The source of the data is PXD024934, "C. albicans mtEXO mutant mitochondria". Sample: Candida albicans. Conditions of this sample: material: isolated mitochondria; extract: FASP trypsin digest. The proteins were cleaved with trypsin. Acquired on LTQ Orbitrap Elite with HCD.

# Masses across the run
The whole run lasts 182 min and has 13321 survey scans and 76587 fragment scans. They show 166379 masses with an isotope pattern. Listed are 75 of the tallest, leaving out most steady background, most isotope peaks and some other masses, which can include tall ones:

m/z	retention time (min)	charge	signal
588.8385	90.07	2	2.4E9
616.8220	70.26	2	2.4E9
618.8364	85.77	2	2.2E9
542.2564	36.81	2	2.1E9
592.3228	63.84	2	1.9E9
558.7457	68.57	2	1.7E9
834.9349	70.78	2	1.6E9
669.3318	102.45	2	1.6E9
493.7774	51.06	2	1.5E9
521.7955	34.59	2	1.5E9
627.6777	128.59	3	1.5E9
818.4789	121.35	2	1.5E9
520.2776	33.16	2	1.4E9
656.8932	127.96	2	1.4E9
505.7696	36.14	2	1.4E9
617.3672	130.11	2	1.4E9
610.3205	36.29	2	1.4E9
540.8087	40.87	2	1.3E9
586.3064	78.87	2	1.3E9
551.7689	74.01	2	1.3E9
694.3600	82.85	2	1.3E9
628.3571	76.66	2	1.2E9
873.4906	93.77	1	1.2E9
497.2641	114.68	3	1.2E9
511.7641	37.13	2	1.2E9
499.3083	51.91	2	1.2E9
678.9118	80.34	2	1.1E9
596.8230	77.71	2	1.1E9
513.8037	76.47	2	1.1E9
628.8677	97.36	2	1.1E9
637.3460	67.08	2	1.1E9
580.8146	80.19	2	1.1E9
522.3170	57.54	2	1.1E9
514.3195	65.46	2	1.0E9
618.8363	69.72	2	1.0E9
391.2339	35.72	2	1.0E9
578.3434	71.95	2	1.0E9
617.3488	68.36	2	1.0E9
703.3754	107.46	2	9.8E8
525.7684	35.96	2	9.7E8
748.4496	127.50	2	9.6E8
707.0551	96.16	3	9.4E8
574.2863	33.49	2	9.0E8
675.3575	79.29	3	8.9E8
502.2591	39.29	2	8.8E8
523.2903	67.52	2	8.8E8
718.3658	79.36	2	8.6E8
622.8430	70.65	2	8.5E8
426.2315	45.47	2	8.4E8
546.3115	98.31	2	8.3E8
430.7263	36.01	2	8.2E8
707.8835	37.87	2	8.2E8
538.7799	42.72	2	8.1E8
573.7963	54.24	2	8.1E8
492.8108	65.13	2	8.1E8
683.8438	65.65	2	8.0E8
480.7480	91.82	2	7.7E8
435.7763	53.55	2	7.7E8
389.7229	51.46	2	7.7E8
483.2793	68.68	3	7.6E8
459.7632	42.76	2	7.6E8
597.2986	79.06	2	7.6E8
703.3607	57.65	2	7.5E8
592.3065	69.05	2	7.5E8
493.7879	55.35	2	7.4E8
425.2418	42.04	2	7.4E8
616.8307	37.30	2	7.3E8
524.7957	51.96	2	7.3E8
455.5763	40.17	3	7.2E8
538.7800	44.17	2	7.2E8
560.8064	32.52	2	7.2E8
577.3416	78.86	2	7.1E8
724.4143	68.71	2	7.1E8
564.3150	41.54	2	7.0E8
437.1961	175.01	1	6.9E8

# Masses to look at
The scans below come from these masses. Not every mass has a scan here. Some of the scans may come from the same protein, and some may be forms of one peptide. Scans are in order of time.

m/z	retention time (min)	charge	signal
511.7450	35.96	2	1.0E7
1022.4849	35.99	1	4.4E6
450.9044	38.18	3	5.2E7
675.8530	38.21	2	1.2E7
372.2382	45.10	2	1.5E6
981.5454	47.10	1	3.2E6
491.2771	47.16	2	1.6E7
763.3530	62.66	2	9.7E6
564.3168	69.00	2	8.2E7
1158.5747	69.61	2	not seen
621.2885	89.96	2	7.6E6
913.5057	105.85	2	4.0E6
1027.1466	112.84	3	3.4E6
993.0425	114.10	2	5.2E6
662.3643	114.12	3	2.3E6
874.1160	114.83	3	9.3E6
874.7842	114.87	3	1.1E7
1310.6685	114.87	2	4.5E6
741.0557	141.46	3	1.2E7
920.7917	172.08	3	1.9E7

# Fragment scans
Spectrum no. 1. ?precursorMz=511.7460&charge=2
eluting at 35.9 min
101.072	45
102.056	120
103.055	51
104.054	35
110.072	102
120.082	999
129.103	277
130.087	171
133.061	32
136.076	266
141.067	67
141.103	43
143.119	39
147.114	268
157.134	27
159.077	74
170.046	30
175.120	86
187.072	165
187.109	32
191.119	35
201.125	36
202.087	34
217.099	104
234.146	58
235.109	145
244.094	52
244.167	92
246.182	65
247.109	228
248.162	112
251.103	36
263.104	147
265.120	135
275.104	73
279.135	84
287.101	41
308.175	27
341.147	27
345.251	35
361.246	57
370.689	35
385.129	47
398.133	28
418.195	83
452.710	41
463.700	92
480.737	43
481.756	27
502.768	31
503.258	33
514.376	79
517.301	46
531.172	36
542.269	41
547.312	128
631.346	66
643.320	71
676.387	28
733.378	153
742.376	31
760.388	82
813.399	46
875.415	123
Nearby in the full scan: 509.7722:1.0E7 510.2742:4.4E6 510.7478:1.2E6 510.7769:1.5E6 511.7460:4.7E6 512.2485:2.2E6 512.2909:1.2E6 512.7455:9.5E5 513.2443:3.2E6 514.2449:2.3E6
Proposed peptides:
1. FDENGDVVK - almost certain, 99%
From: Septin CDC11 (CDC11, G1UB61)
Annotation: 102.06 imm. E | 120.08 imm. F | 129.10 y1-H2O | 130.09 y1-NH3 | 147.11 y1 | 235.11 a2 | 246.18 y2 | 263.10 b2 | 287.10 NGD internal | 345.25 y3 | 517.30 y5 | 631.35 y6 | 742.38 y7-H2O | 760.39 y7 | 875.42 y8

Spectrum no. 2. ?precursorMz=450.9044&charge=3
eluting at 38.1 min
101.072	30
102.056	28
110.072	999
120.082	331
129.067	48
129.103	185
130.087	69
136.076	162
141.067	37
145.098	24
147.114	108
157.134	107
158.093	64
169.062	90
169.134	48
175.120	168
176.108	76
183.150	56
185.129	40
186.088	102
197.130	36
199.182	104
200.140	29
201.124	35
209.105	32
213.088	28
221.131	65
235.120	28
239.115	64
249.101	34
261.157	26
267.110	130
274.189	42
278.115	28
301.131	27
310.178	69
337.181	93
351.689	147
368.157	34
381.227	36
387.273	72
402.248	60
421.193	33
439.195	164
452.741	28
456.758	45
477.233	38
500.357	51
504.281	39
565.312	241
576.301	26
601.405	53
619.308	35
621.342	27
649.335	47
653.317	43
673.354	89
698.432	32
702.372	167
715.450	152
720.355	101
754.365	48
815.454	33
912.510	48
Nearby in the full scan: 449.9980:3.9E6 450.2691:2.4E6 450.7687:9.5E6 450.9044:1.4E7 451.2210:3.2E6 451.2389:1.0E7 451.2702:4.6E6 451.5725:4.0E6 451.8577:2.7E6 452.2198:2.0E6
Proposed peptides:
1. HETAPIHYNLR - almost certain, 99%
From: Galactokinase (GAL1, P56091)
Annotation: 102.06 imm. E | 110.07 imm. H | 136.08 imm. Y | 158.09 y1-NH3 | 175.12 y1 | 239.12 a2 | 249.10 b2-H2O | 267.11 b2 | 278.12 YN internal | 301.13 HY internal | 351.69 y5²⁺ | 368.16 b3 | 402.25 y3 | 439.20 b4 | 456.76 y7²⁺ | 565.31 y4 | 621.34 a6 | 649.34 b6 | 702.37 y5 | 815.45 y6 | 912.51 y7

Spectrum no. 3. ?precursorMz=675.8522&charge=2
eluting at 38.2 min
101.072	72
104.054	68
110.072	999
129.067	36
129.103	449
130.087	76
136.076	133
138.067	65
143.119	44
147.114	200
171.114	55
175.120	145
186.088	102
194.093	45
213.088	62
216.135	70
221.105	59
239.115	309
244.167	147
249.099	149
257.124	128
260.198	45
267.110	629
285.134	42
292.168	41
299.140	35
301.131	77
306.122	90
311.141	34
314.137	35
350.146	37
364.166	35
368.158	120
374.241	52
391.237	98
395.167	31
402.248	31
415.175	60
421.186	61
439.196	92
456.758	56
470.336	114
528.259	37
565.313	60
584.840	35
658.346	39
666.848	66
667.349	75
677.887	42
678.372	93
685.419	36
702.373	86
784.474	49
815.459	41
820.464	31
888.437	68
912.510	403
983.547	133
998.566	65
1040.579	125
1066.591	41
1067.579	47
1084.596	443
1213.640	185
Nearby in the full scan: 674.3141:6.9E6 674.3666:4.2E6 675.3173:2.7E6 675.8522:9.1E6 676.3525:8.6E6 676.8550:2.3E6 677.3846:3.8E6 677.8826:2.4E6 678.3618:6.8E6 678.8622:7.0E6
The same neutral mass as scan 2, in a different charge state and at about the same time. Recurring here: scan 2's b4, y1, y3, y4, y5, y6, y7 and y7²⁺.
Proposed peptides:
1. HETAPIHYNLR - almost certain, 99%
From: Galactokinase (GAL1, P56091)
Annotation: 110.07 imm. H | 136.08 imm. Y | 175.12 y1 | 239.12 a2 | 249.10 b2-H2O | 267.11 b2 | 301.13 HY internal | 350.15 b3-H2O | 368.16 b3 | 402.25 y3 | 415.18 HYN internal | 421.19 b4-H2O | 439.20 b4 | 456.76 y7²⁺ | 528.26 IHYN internal | 565.31 y4 | 666.85 p-H2O²⁺ | 667.35 p-H2O²⁺ isotope | 702.37 y5 | 815.46 y6 | 912.51 y7 | 983.55 y8 | 1066.59 y9-H2O | 1067.58 y9-NH3 | 1084.60 y9 | 1213.64 y10

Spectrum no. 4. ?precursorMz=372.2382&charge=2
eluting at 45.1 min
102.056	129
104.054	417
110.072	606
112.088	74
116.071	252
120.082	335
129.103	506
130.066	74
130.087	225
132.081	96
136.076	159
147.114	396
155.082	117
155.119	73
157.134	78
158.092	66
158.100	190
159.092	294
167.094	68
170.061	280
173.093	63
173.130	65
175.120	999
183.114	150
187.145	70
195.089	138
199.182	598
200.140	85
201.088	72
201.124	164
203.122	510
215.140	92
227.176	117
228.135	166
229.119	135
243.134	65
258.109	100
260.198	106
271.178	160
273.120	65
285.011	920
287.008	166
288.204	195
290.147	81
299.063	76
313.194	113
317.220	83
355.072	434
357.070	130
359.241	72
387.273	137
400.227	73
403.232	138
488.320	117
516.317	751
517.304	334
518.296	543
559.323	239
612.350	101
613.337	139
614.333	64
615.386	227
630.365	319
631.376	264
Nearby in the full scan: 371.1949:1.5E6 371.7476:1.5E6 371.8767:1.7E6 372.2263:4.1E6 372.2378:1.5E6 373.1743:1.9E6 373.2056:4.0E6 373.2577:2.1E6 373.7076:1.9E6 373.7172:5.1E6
Proposed peptides:
1. LLAEGLK - highly likely, 90%
From: Septin CDC11 (CDC11, G1UB61)
Annotation: 102.06 imm. E | 129.10 y1-H2O | 130.09 y1-NH3 | 147.11 y1 | 199.18 a2 | 227.18 b2 | 260.20 y2 | 317.22 y3 | 517.30 y5

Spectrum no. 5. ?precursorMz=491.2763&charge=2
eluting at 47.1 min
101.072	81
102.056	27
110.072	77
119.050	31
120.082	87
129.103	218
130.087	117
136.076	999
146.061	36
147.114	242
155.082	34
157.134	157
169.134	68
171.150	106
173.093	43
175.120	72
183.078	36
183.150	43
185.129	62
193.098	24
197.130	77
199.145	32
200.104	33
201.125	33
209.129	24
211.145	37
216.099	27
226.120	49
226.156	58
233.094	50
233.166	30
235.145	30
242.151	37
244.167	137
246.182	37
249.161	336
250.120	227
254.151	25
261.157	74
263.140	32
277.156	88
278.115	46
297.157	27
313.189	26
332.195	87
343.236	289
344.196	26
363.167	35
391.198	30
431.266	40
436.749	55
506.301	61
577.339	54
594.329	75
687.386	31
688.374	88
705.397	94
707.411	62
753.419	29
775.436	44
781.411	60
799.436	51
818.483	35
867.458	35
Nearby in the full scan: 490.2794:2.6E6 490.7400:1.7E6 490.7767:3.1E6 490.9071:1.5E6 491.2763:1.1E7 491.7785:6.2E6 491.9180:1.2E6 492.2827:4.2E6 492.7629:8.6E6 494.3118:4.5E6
Proposed peptides:
1. YLQAYPVK - almost certain, 99%
From: Galactokinase (GAL1, P56091)
Annotation: 101.07 imm. Q | 129.10 y1-H2O | 130.09 y1-NH3 | 136.08 imm. Y | 147.11 y1 | 169.13 PV-CO internal | 197.13 PV internal | 200.10 QA internal | 242.15 LQ internal | 246.18 y2 | 249.16 a2 | 277.16 b2 | 313.19 LQA internal | 343.24 y3 | 363.17 QAY internal | 506.30 y4 | 577.34 y5 | 688.37 y6-NH3 | 705.40 y6 | 818.48 y7

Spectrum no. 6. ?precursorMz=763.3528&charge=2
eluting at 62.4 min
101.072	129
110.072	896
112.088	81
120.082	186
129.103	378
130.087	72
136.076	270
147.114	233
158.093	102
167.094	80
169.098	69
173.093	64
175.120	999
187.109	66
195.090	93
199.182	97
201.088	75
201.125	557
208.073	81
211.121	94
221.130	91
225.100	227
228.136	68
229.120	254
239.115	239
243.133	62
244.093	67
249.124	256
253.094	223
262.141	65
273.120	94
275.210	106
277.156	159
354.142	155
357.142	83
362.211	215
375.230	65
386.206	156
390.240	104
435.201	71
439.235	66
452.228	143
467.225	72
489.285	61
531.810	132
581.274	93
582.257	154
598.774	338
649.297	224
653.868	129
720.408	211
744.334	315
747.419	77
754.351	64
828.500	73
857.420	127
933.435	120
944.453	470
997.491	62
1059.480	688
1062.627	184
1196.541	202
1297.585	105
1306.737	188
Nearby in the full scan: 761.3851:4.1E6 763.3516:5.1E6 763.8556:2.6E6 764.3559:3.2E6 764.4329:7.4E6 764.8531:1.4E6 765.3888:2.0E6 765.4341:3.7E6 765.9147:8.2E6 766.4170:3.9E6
Proposed peptides:
1. DITHDSIYENYR - almost certain, 99%
From: Septin CDC11 (CDC11, G1UB61)
Annotation: 110.07 imm. H | 112.09 imm. R-NH3 | 136.08 imm. Y | 158.09 y1-NH3 | 175.12 y1 | 201.13 a2 | 211.12 TH-CO internal | 225.10 HD-CO internal | 229.12 b2 | 239.12 TH internal | 244.09 EN internal | 253.09 HD internal | 277.16 IY internal | 354.14 THD internal | 435.20 y3-NH3 | 439.24 a4 | 452.23 y3 | 467.23 b4 | 581.27 y4 | 582.26 b5 | 598.77 y9²⁺ | 649.30 y10²⁺ | 744.33 y5 | 754.35 p-H2O²⁺ | 857.42 y6 | 944.45 y7 | 1059.48 y8 | 1196.54 y9 | 1297.59 y10

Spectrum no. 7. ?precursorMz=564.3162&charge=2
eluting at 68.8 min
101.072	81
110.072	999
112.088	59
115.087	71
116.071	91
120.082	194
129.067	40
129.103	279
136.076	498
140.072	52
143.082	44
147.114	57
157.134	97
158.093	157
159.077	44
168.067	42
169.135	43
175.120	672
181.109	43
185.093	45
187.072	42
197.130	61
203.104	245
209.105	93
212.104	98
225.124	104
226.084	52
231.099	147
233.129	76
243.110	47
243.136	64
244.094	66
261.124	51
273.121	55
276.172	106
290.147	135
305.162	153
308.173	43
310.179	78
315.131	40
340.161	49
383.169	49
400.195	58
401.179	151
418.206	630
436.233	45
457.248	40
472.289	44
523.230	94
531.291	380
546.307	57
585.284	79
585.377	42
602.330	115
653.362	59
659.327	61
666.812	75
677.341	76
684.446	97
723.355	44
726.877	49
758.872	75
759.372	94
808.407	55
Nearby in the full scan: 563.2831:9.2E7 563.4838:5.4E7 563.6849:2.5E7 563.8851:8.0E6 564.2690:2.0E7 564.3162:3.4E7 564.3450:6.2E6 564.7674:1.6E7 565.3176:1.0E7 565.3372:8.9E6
Proposed peptides: not identified

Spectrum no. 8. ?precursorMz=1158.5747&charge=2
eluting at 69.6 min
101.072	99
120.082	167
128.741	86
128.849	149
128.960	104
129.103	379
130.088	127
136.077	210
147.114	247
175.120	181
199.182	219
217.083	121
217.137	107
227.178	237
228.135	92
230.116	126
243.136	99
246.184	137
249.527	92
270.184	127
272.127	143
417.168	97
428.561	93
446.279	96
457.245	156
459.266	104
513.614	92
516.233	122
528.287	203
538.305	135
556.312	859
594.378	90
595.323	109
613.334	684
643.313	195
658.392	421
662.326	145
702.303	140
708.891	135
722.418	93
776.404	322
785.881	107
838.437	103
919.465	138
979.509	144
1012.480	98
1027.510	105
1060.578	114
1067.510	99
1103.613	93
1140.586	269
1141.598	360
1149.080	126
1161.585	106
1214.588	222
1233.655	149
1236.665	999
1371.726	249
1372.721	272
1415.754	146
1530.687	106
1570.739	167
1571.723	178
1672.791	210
Proposed peptides:
1. LLSTTQTSSNSKDDDESFLVK isolated at M+1 - highly likely, 90%
From: Galactokinase (GAL1, P56091)
Annotation: 101.07 imm. Q | 120.08 imm. F | 129.10 y1-H2O | 130.09 y1-NH3 | 147.11 y1 | 199.18 a2 | 227.18 b2 | 246.18 y2 | 722.42 y6 | 785.88 y14²⁺ | 1067.51 y9 | 1149.08 p-H2O²⁺ | 1570.74 y14

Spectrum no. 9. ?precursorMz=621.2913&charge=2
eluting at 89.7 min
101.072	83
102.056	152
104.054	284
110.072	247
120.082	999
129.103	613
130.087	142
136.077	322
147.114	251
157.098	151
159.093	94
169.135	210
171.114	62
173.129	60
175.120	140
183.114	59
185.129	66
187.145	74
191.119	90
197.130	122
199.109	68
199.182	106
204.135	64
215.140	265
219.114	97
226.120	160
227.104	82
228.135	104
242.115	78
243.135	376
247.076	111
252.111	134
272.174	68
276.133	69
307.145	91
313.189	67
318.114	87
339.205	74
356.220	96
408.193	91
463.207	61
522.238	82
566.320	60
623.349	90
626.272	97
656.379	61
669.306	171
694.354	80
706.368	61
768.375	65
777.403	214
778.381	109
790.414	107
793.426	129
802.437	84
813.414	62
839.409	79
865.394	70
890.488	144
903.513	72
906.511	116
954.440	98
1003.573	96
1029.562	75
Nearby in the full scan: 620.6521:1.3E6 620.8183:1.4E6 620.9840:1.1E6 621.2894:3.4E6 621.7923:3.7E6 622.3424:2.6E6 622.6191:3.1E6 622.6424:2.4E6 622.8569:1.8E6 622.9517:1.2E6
Proposed peptides:
1. GVMDAVFNTC[+57.0215]K - almost certain, 99%
From: Galactokinase (GAL1, P56091)
Annotation: 104.05 imm. M | 120.08 imm. F | 129.10 a2 | 130.09 y1-NH3 | 147.11 y1 | 157.10 b2 | 307.15 y2 | 318.11 MDA internal | 408.19 y3 | 522.24 y4 | 669.31 y5 | 768.38 y6 | 839.41 y7 | 954.44 y8

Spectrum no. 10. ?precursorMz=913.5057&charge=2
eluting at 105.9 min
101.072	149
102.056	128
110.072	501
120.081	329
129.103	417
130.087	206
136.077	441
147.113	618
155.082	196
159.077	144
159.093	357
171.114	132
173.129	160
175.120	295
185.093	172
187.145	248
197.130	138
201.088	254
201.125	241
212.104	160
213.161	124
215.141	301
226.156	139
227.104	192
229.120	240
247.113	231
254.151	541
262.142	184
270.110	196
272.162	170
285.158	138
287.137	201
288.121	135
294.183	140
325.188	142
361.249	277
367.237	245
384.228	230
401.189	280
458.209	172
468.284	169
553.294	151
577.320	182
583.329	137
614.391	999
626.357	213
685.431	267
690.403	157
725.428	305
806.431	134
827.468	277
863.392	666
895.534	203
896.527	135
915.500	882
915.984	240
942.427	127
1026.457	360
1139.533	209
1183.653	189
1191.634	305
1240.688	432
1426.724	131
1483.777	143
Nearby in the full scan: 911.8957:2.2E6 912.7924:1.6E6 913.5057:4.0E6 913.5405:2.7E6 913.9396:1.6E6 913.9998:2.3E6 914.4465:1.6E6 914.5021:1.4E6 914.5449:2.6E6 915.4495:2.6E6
Proposed peptides:
1. ITGAGWGGSIVHLTTLDK - highly likely, 90%
From: Galactokinase (GAL1, P56091)
Annotation: 110.07 imm. H | 129.10 y1-H2O | 130.09 y1-NH3 | 147.11 y1 | 159.09 imm. W | 187.15 a2 | 197.13 b2-H2O | 215.14 b2 | 254.15 b3-H2O | 262.14 y2 | 272.16 b3 | 287.14 TGAG internal | 325.19 b4-H2O | 577.32 y5 | 583.33 y11-H2O²⁺ | 690.40 y6 | 806.43 y16²⁺ | 827.47 y7 | 1183.65 y11 | 1240.69 y12 | 1483.78 y14
Likely interfering peptide: AESITSVLYPNDNFEK/2 at m/z 913.95, with 201.09 b2 | 288.12 b3 | 863.39 y7 | 1026.46 y8 | 1139.53 y9

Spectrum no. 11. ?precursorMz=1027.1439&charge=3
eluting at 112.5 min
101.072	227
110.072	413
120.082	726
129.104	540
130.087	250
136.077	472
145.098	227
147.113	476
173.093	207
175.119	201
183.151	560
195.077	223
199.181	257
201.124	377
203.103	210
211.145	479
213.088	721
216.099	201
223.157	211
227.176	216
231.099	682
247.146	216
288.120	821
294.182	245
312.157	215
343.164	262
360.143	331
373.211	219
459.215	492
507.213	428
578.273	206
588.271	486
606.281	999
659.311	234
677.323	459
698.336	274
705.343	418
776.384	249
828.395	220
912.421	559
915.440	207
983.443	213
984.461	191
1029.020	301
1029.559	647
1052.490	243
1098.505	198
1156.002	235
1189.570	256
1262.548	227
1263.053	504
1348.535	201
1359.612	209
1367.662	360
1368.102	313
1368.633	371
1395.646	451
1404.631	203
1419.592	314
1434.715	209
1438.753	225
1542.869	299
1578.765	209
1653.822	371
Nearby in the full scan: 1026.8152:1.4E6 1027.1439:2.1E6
Proposed peptides:
1. ETIPLTNNNDGFEIDSQHHSWANYFK isolated at M+2 - less likely, 25%
2. ETIPLTN[+0.9840]NNDGFEIDSQHHSWANYFK isolated at M+1 - less likely, 25%
3. ETIPLTNN[+0.9840]NDGFEIDSQHHSWANYFK isolated at M+1 - less likely, 20%
4. ETIPLTNNN[+0.9840]DGFEIDSQHHSWANYFK isolated at M+1 - less likely, 20%
Either deamidation, or the instrument picked a heavier isotope.
From: Galactokinase (GAL1, P56091)
Annotation (best match): 101.07 imm. Q | 110.07 imm. H | 120.08 imm. F | 129.10 y1-H2O | 130.09 y1-NH3 | 136.08 imm. Y | 147.11 y1 | 203.10 a2 | 213.09 b2-H2O | 231.10 b2 | 294.18 y2 | 659.31 y10²⁺ | 828.40 y6 | 915.44 y7 | 983.44 y16²⁺ | 1052.49 y8 | 1189.57 y9 | 1262.55 y21²⁺ | 1263.05 y21²⁺ isotope | 1404.63 y11

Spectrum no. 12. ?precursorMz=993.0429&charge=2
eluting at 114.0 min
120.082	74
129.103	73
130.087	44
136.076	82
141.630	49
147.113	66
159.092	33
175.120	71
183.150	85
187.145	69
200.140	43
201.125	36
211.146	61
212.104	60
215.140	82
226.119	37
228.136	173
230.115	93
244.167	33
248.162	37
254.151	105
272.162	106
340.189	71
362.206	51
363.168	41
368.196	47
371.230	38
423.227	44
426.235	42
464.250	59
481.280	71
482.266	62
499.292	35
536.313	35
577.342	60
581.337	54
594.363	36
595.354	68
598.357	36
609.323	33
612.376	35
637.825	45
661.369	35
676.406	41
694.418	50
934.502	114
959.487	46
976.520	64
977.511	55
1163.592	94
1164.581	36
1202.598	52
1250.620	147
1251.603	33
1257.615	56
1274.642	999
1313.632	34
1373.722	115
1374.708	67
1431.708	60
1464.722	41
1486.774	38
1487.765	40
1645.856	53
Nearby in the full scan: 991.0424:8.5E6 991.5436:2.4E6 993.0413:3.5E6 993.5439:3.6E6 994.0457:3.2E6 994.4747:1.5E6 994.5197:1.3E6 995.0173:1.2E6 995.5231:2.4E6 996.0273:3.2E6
Proposed peptides:
1. LNLGTLVPQDSNIGTSSLR - highly likely, 90%
From: Galactokinase (GAL1, P56091)
Annotation: 175.12 y1 | 187.15 TL-CO internal | 200.14 a2 | 201.13 SL internal | 215.14 TL internal | 226.12 PQ internal | 228.14 b2 | 254.15 LGT-H2O internal | 272.16 LGT internal | 371.23 GTLV internal | 481.28 b5-H2O | 482.27 b5-NH3 | 499.29 b5 | 594.36 b6-H2O | 595.35 b6-NH3 | 612.38 b6 | 637.83 y12²⁺ | 694.42 b7-NH3 | 934.50 y9 | 1257.62 y12-NH3 | 1274.64 y12 | 1373.72 y13

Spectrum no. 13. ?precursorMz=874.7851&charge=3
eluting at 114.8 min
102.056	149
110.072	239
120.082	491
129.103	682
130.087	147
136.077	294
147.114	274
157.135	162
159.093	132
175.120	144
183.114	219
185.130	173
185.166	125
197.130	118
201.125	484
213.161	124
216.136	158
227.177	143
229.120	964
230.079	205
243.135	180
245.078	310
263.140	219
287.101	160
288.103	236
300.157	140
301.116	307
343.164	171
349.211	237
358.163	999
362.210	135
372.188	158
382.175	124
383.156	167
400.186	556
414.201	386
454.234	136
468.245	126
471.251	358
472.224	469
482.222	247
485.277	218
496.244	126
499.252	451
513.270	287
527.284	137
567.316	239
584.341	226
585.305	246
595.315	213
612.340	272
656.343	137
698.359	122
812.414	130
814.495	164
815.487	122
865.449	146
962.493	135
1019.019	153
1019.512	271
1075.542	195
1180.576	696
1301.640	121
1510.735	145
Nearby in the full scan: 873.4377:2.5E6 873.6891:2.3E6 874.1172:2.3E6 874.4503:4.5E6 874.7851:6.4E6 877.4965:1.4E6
Proposed peptides:
1. LDELLNDAIIDSKPSMGSC[+57.0215]IVTTK isolated at M+2 - highly likely, 90%
From: Galactokinase (GAL1, P56091)
Annotation: 102.06 imm. E | 129.10 y1-H2O | 130.09 y1-NH3 | 147.11 y1 | 201.13 a2 | 229.12 b2 | 300.16 DAI internal | 301.12 NDA internal | 343.16 LND internal | 349.21 y3 | 358.16 b3 | 414.20 LNDA internal | 471.25 b4 | 584.34 b5 | 698.36 y13²⁺ | 812.41 y15²⁺ | 865.45 y8 | 1019.02 y19²⁺ | 1019.51 y19²⁺ isotope | 1075.54 y20²⁺ | 1180.58 y11 | 1510.74 y14

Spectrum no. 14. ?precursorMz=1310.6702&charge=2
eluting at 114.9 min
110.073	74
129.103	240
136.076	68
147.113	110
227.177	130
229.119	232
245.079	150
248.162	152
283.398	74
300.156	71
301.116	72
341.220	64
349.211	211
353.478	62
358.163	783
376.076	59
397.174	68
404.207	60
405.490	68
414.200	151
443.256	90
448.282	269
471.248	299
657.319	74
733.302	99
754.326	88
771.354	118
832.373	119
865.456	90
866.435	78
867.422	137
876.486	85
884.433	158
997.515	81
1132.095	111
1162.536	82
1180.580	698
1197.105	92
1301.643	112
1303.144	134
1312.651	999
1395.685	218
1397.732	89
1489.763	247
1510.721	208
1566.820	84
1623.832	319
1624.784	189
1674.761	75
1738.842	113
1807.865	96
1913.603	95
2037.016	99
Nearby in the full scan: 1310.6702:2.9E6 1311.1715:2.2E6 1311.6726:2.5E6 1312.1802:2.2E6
Proposed peptides:
1. LDELLNDAIIDSKPSMGSC[+57.0215]IVTTK - almost certain, 99%
From: Galactokinase (GAL1, P56091)
Annotation: 129.10 y1-H2O | 147.11 y1 | 227.18 LL internal | 229.12 b2 | 245.08 DE internal | 248.16 y2 | 300.16 DAI internal | 301.12 NDA internal | 341.22 LLN internal | 349.21 y3 | 358.16 b3 | 414.20 LNDA internal | 443.26 a4 | 448.28 y4 | 471.25 b4 | 865.46 y8 | 866.44 b8-H2O | 867.42 b8-NH3 | 884.43 b8 | 997.52 b9 | 1132.10 y21²⁺ | 1180.58 y11 | 1301.64 p-H2O²⁺ | 1312.65 b12 | 1395.69 y13 | 1510.72 y14 | 1623.83 y15 | 1738.84 b16-NH3 | 2037.02 y19

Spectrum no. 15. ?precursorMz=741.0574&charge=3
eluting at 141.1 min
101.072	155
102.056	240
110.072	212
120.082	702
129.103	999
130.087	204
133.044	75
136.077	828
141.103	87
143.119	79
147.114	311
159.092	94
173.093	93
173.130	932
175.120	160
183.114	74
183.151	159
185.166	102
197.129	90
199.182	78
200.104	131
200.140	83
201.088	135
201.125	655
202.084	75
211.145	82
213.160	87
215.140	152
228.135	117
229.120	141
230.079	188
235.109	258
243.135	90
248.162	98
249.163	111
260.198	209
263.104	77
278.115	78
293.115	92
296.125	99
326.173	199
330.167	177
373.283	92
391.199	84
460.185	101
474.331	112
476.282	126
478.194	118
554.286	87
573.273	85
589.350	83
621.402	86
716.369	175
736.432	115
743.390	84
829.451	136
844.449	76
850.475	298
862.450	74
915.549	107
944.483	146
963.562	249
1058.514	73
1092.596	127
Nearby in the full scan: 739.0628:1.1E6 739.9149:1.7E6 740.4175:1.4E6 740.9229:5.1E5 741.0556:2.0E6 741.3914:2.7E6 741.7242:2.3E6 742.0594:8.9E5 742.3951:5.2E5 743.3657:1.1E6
Proposed peptides:
1. DFKPIDIDNAEINDFTILK - almost certain, 99%
From: Septin CDC11 (CDC11, G1UB61)
Annotation: 102.06 imm. E | 120.08 imm. F | 129.10 y1-H2O | 130.09 y1-NH3 | 147.11 y1 | 235.11 a2 | 260.20 y2 | 263.10 b2 | 326.17 PID internal | 373.28 y3 | 391.20 b3 | 474.33 y4 | 478.19 NDFT internal | 554.29 PIDID internal | 621.40 y5 | 716.37 b6 | 736.43 y6 | 829.45 b7 | 850.48 y7 | 944.48 b8 | 963.56 y8 | 1058.51 b9 | 1092.60 y9

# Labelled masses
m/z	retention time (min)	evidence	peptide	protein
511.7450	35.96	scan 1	FDENGDVVK	CDC11
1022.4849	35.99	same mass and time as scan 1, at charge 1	FDENGDVVK	CDC11
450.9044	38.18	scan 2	HETAPIHYNLR	GAL1
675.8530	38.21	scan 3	HETAPIHYNLR	GAL1
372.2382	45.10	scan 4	LLAEGLK	CDC11
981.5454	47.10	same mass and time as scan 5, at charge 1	YLQAYPVK	GAL1
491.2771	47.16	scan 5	YLQAYPVK	GAL1
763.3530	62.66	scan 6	DITHDSIYENYR	CDC11
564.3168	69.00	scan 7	not assigned	-
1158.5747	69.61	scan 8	LLSTTQTSSNSKDDDESFLVK isolated at M+1	GAL1
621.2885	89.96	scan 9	GVMDAVFNTC[+57.0215]K	GAL1
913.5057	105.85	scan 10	ITGAGWGGSIVHLTTLDK	GAL1
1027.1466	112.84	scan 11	ETIPLTNNNDGFEIDSQHHSWANYFK isolated at M+2 (uncertain)	GAL1
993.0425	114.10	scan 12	LNLGTLVPQDSNIGTSSLR	GAL1
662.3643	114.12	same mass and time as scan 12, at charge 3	LNLGTLVPQDSNIGTSSLR	GAL1
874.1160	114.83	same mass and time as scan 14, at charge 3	LDELLNDAIIDSKPSMGSC[+57.0215]IVTTK	GAL1
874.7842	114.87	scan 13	LDELLNDAIIDSKPSMGSC[+57.0215]IVTTK isolated at M+2	GAL1
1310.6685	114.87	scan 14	LDELLNDAIIDSKPSMGSC[+57.0215]IVTTK	GAL1
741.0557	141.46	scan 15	DFKPIDIDNAEINDFTILK	CDC11
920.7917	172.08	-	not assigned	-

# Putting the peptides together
- Scans 1, 4, 6 and 15: 4 peptides of Septin CDC11 (CDC11, G1UB61). These scans cover residues 259-277, 290-301 and 373-388 of its 402 residues.
- Scans 2, 3, 5, 8, 9, 10, 11, 12, 13 and 14: 8 peptides of Galactokinase (GAL1, P56091). These scans cover residues 97-122, 252-262, 277-306, 357-364, 390-410, 450-467 and 489-512 of its 515 residues.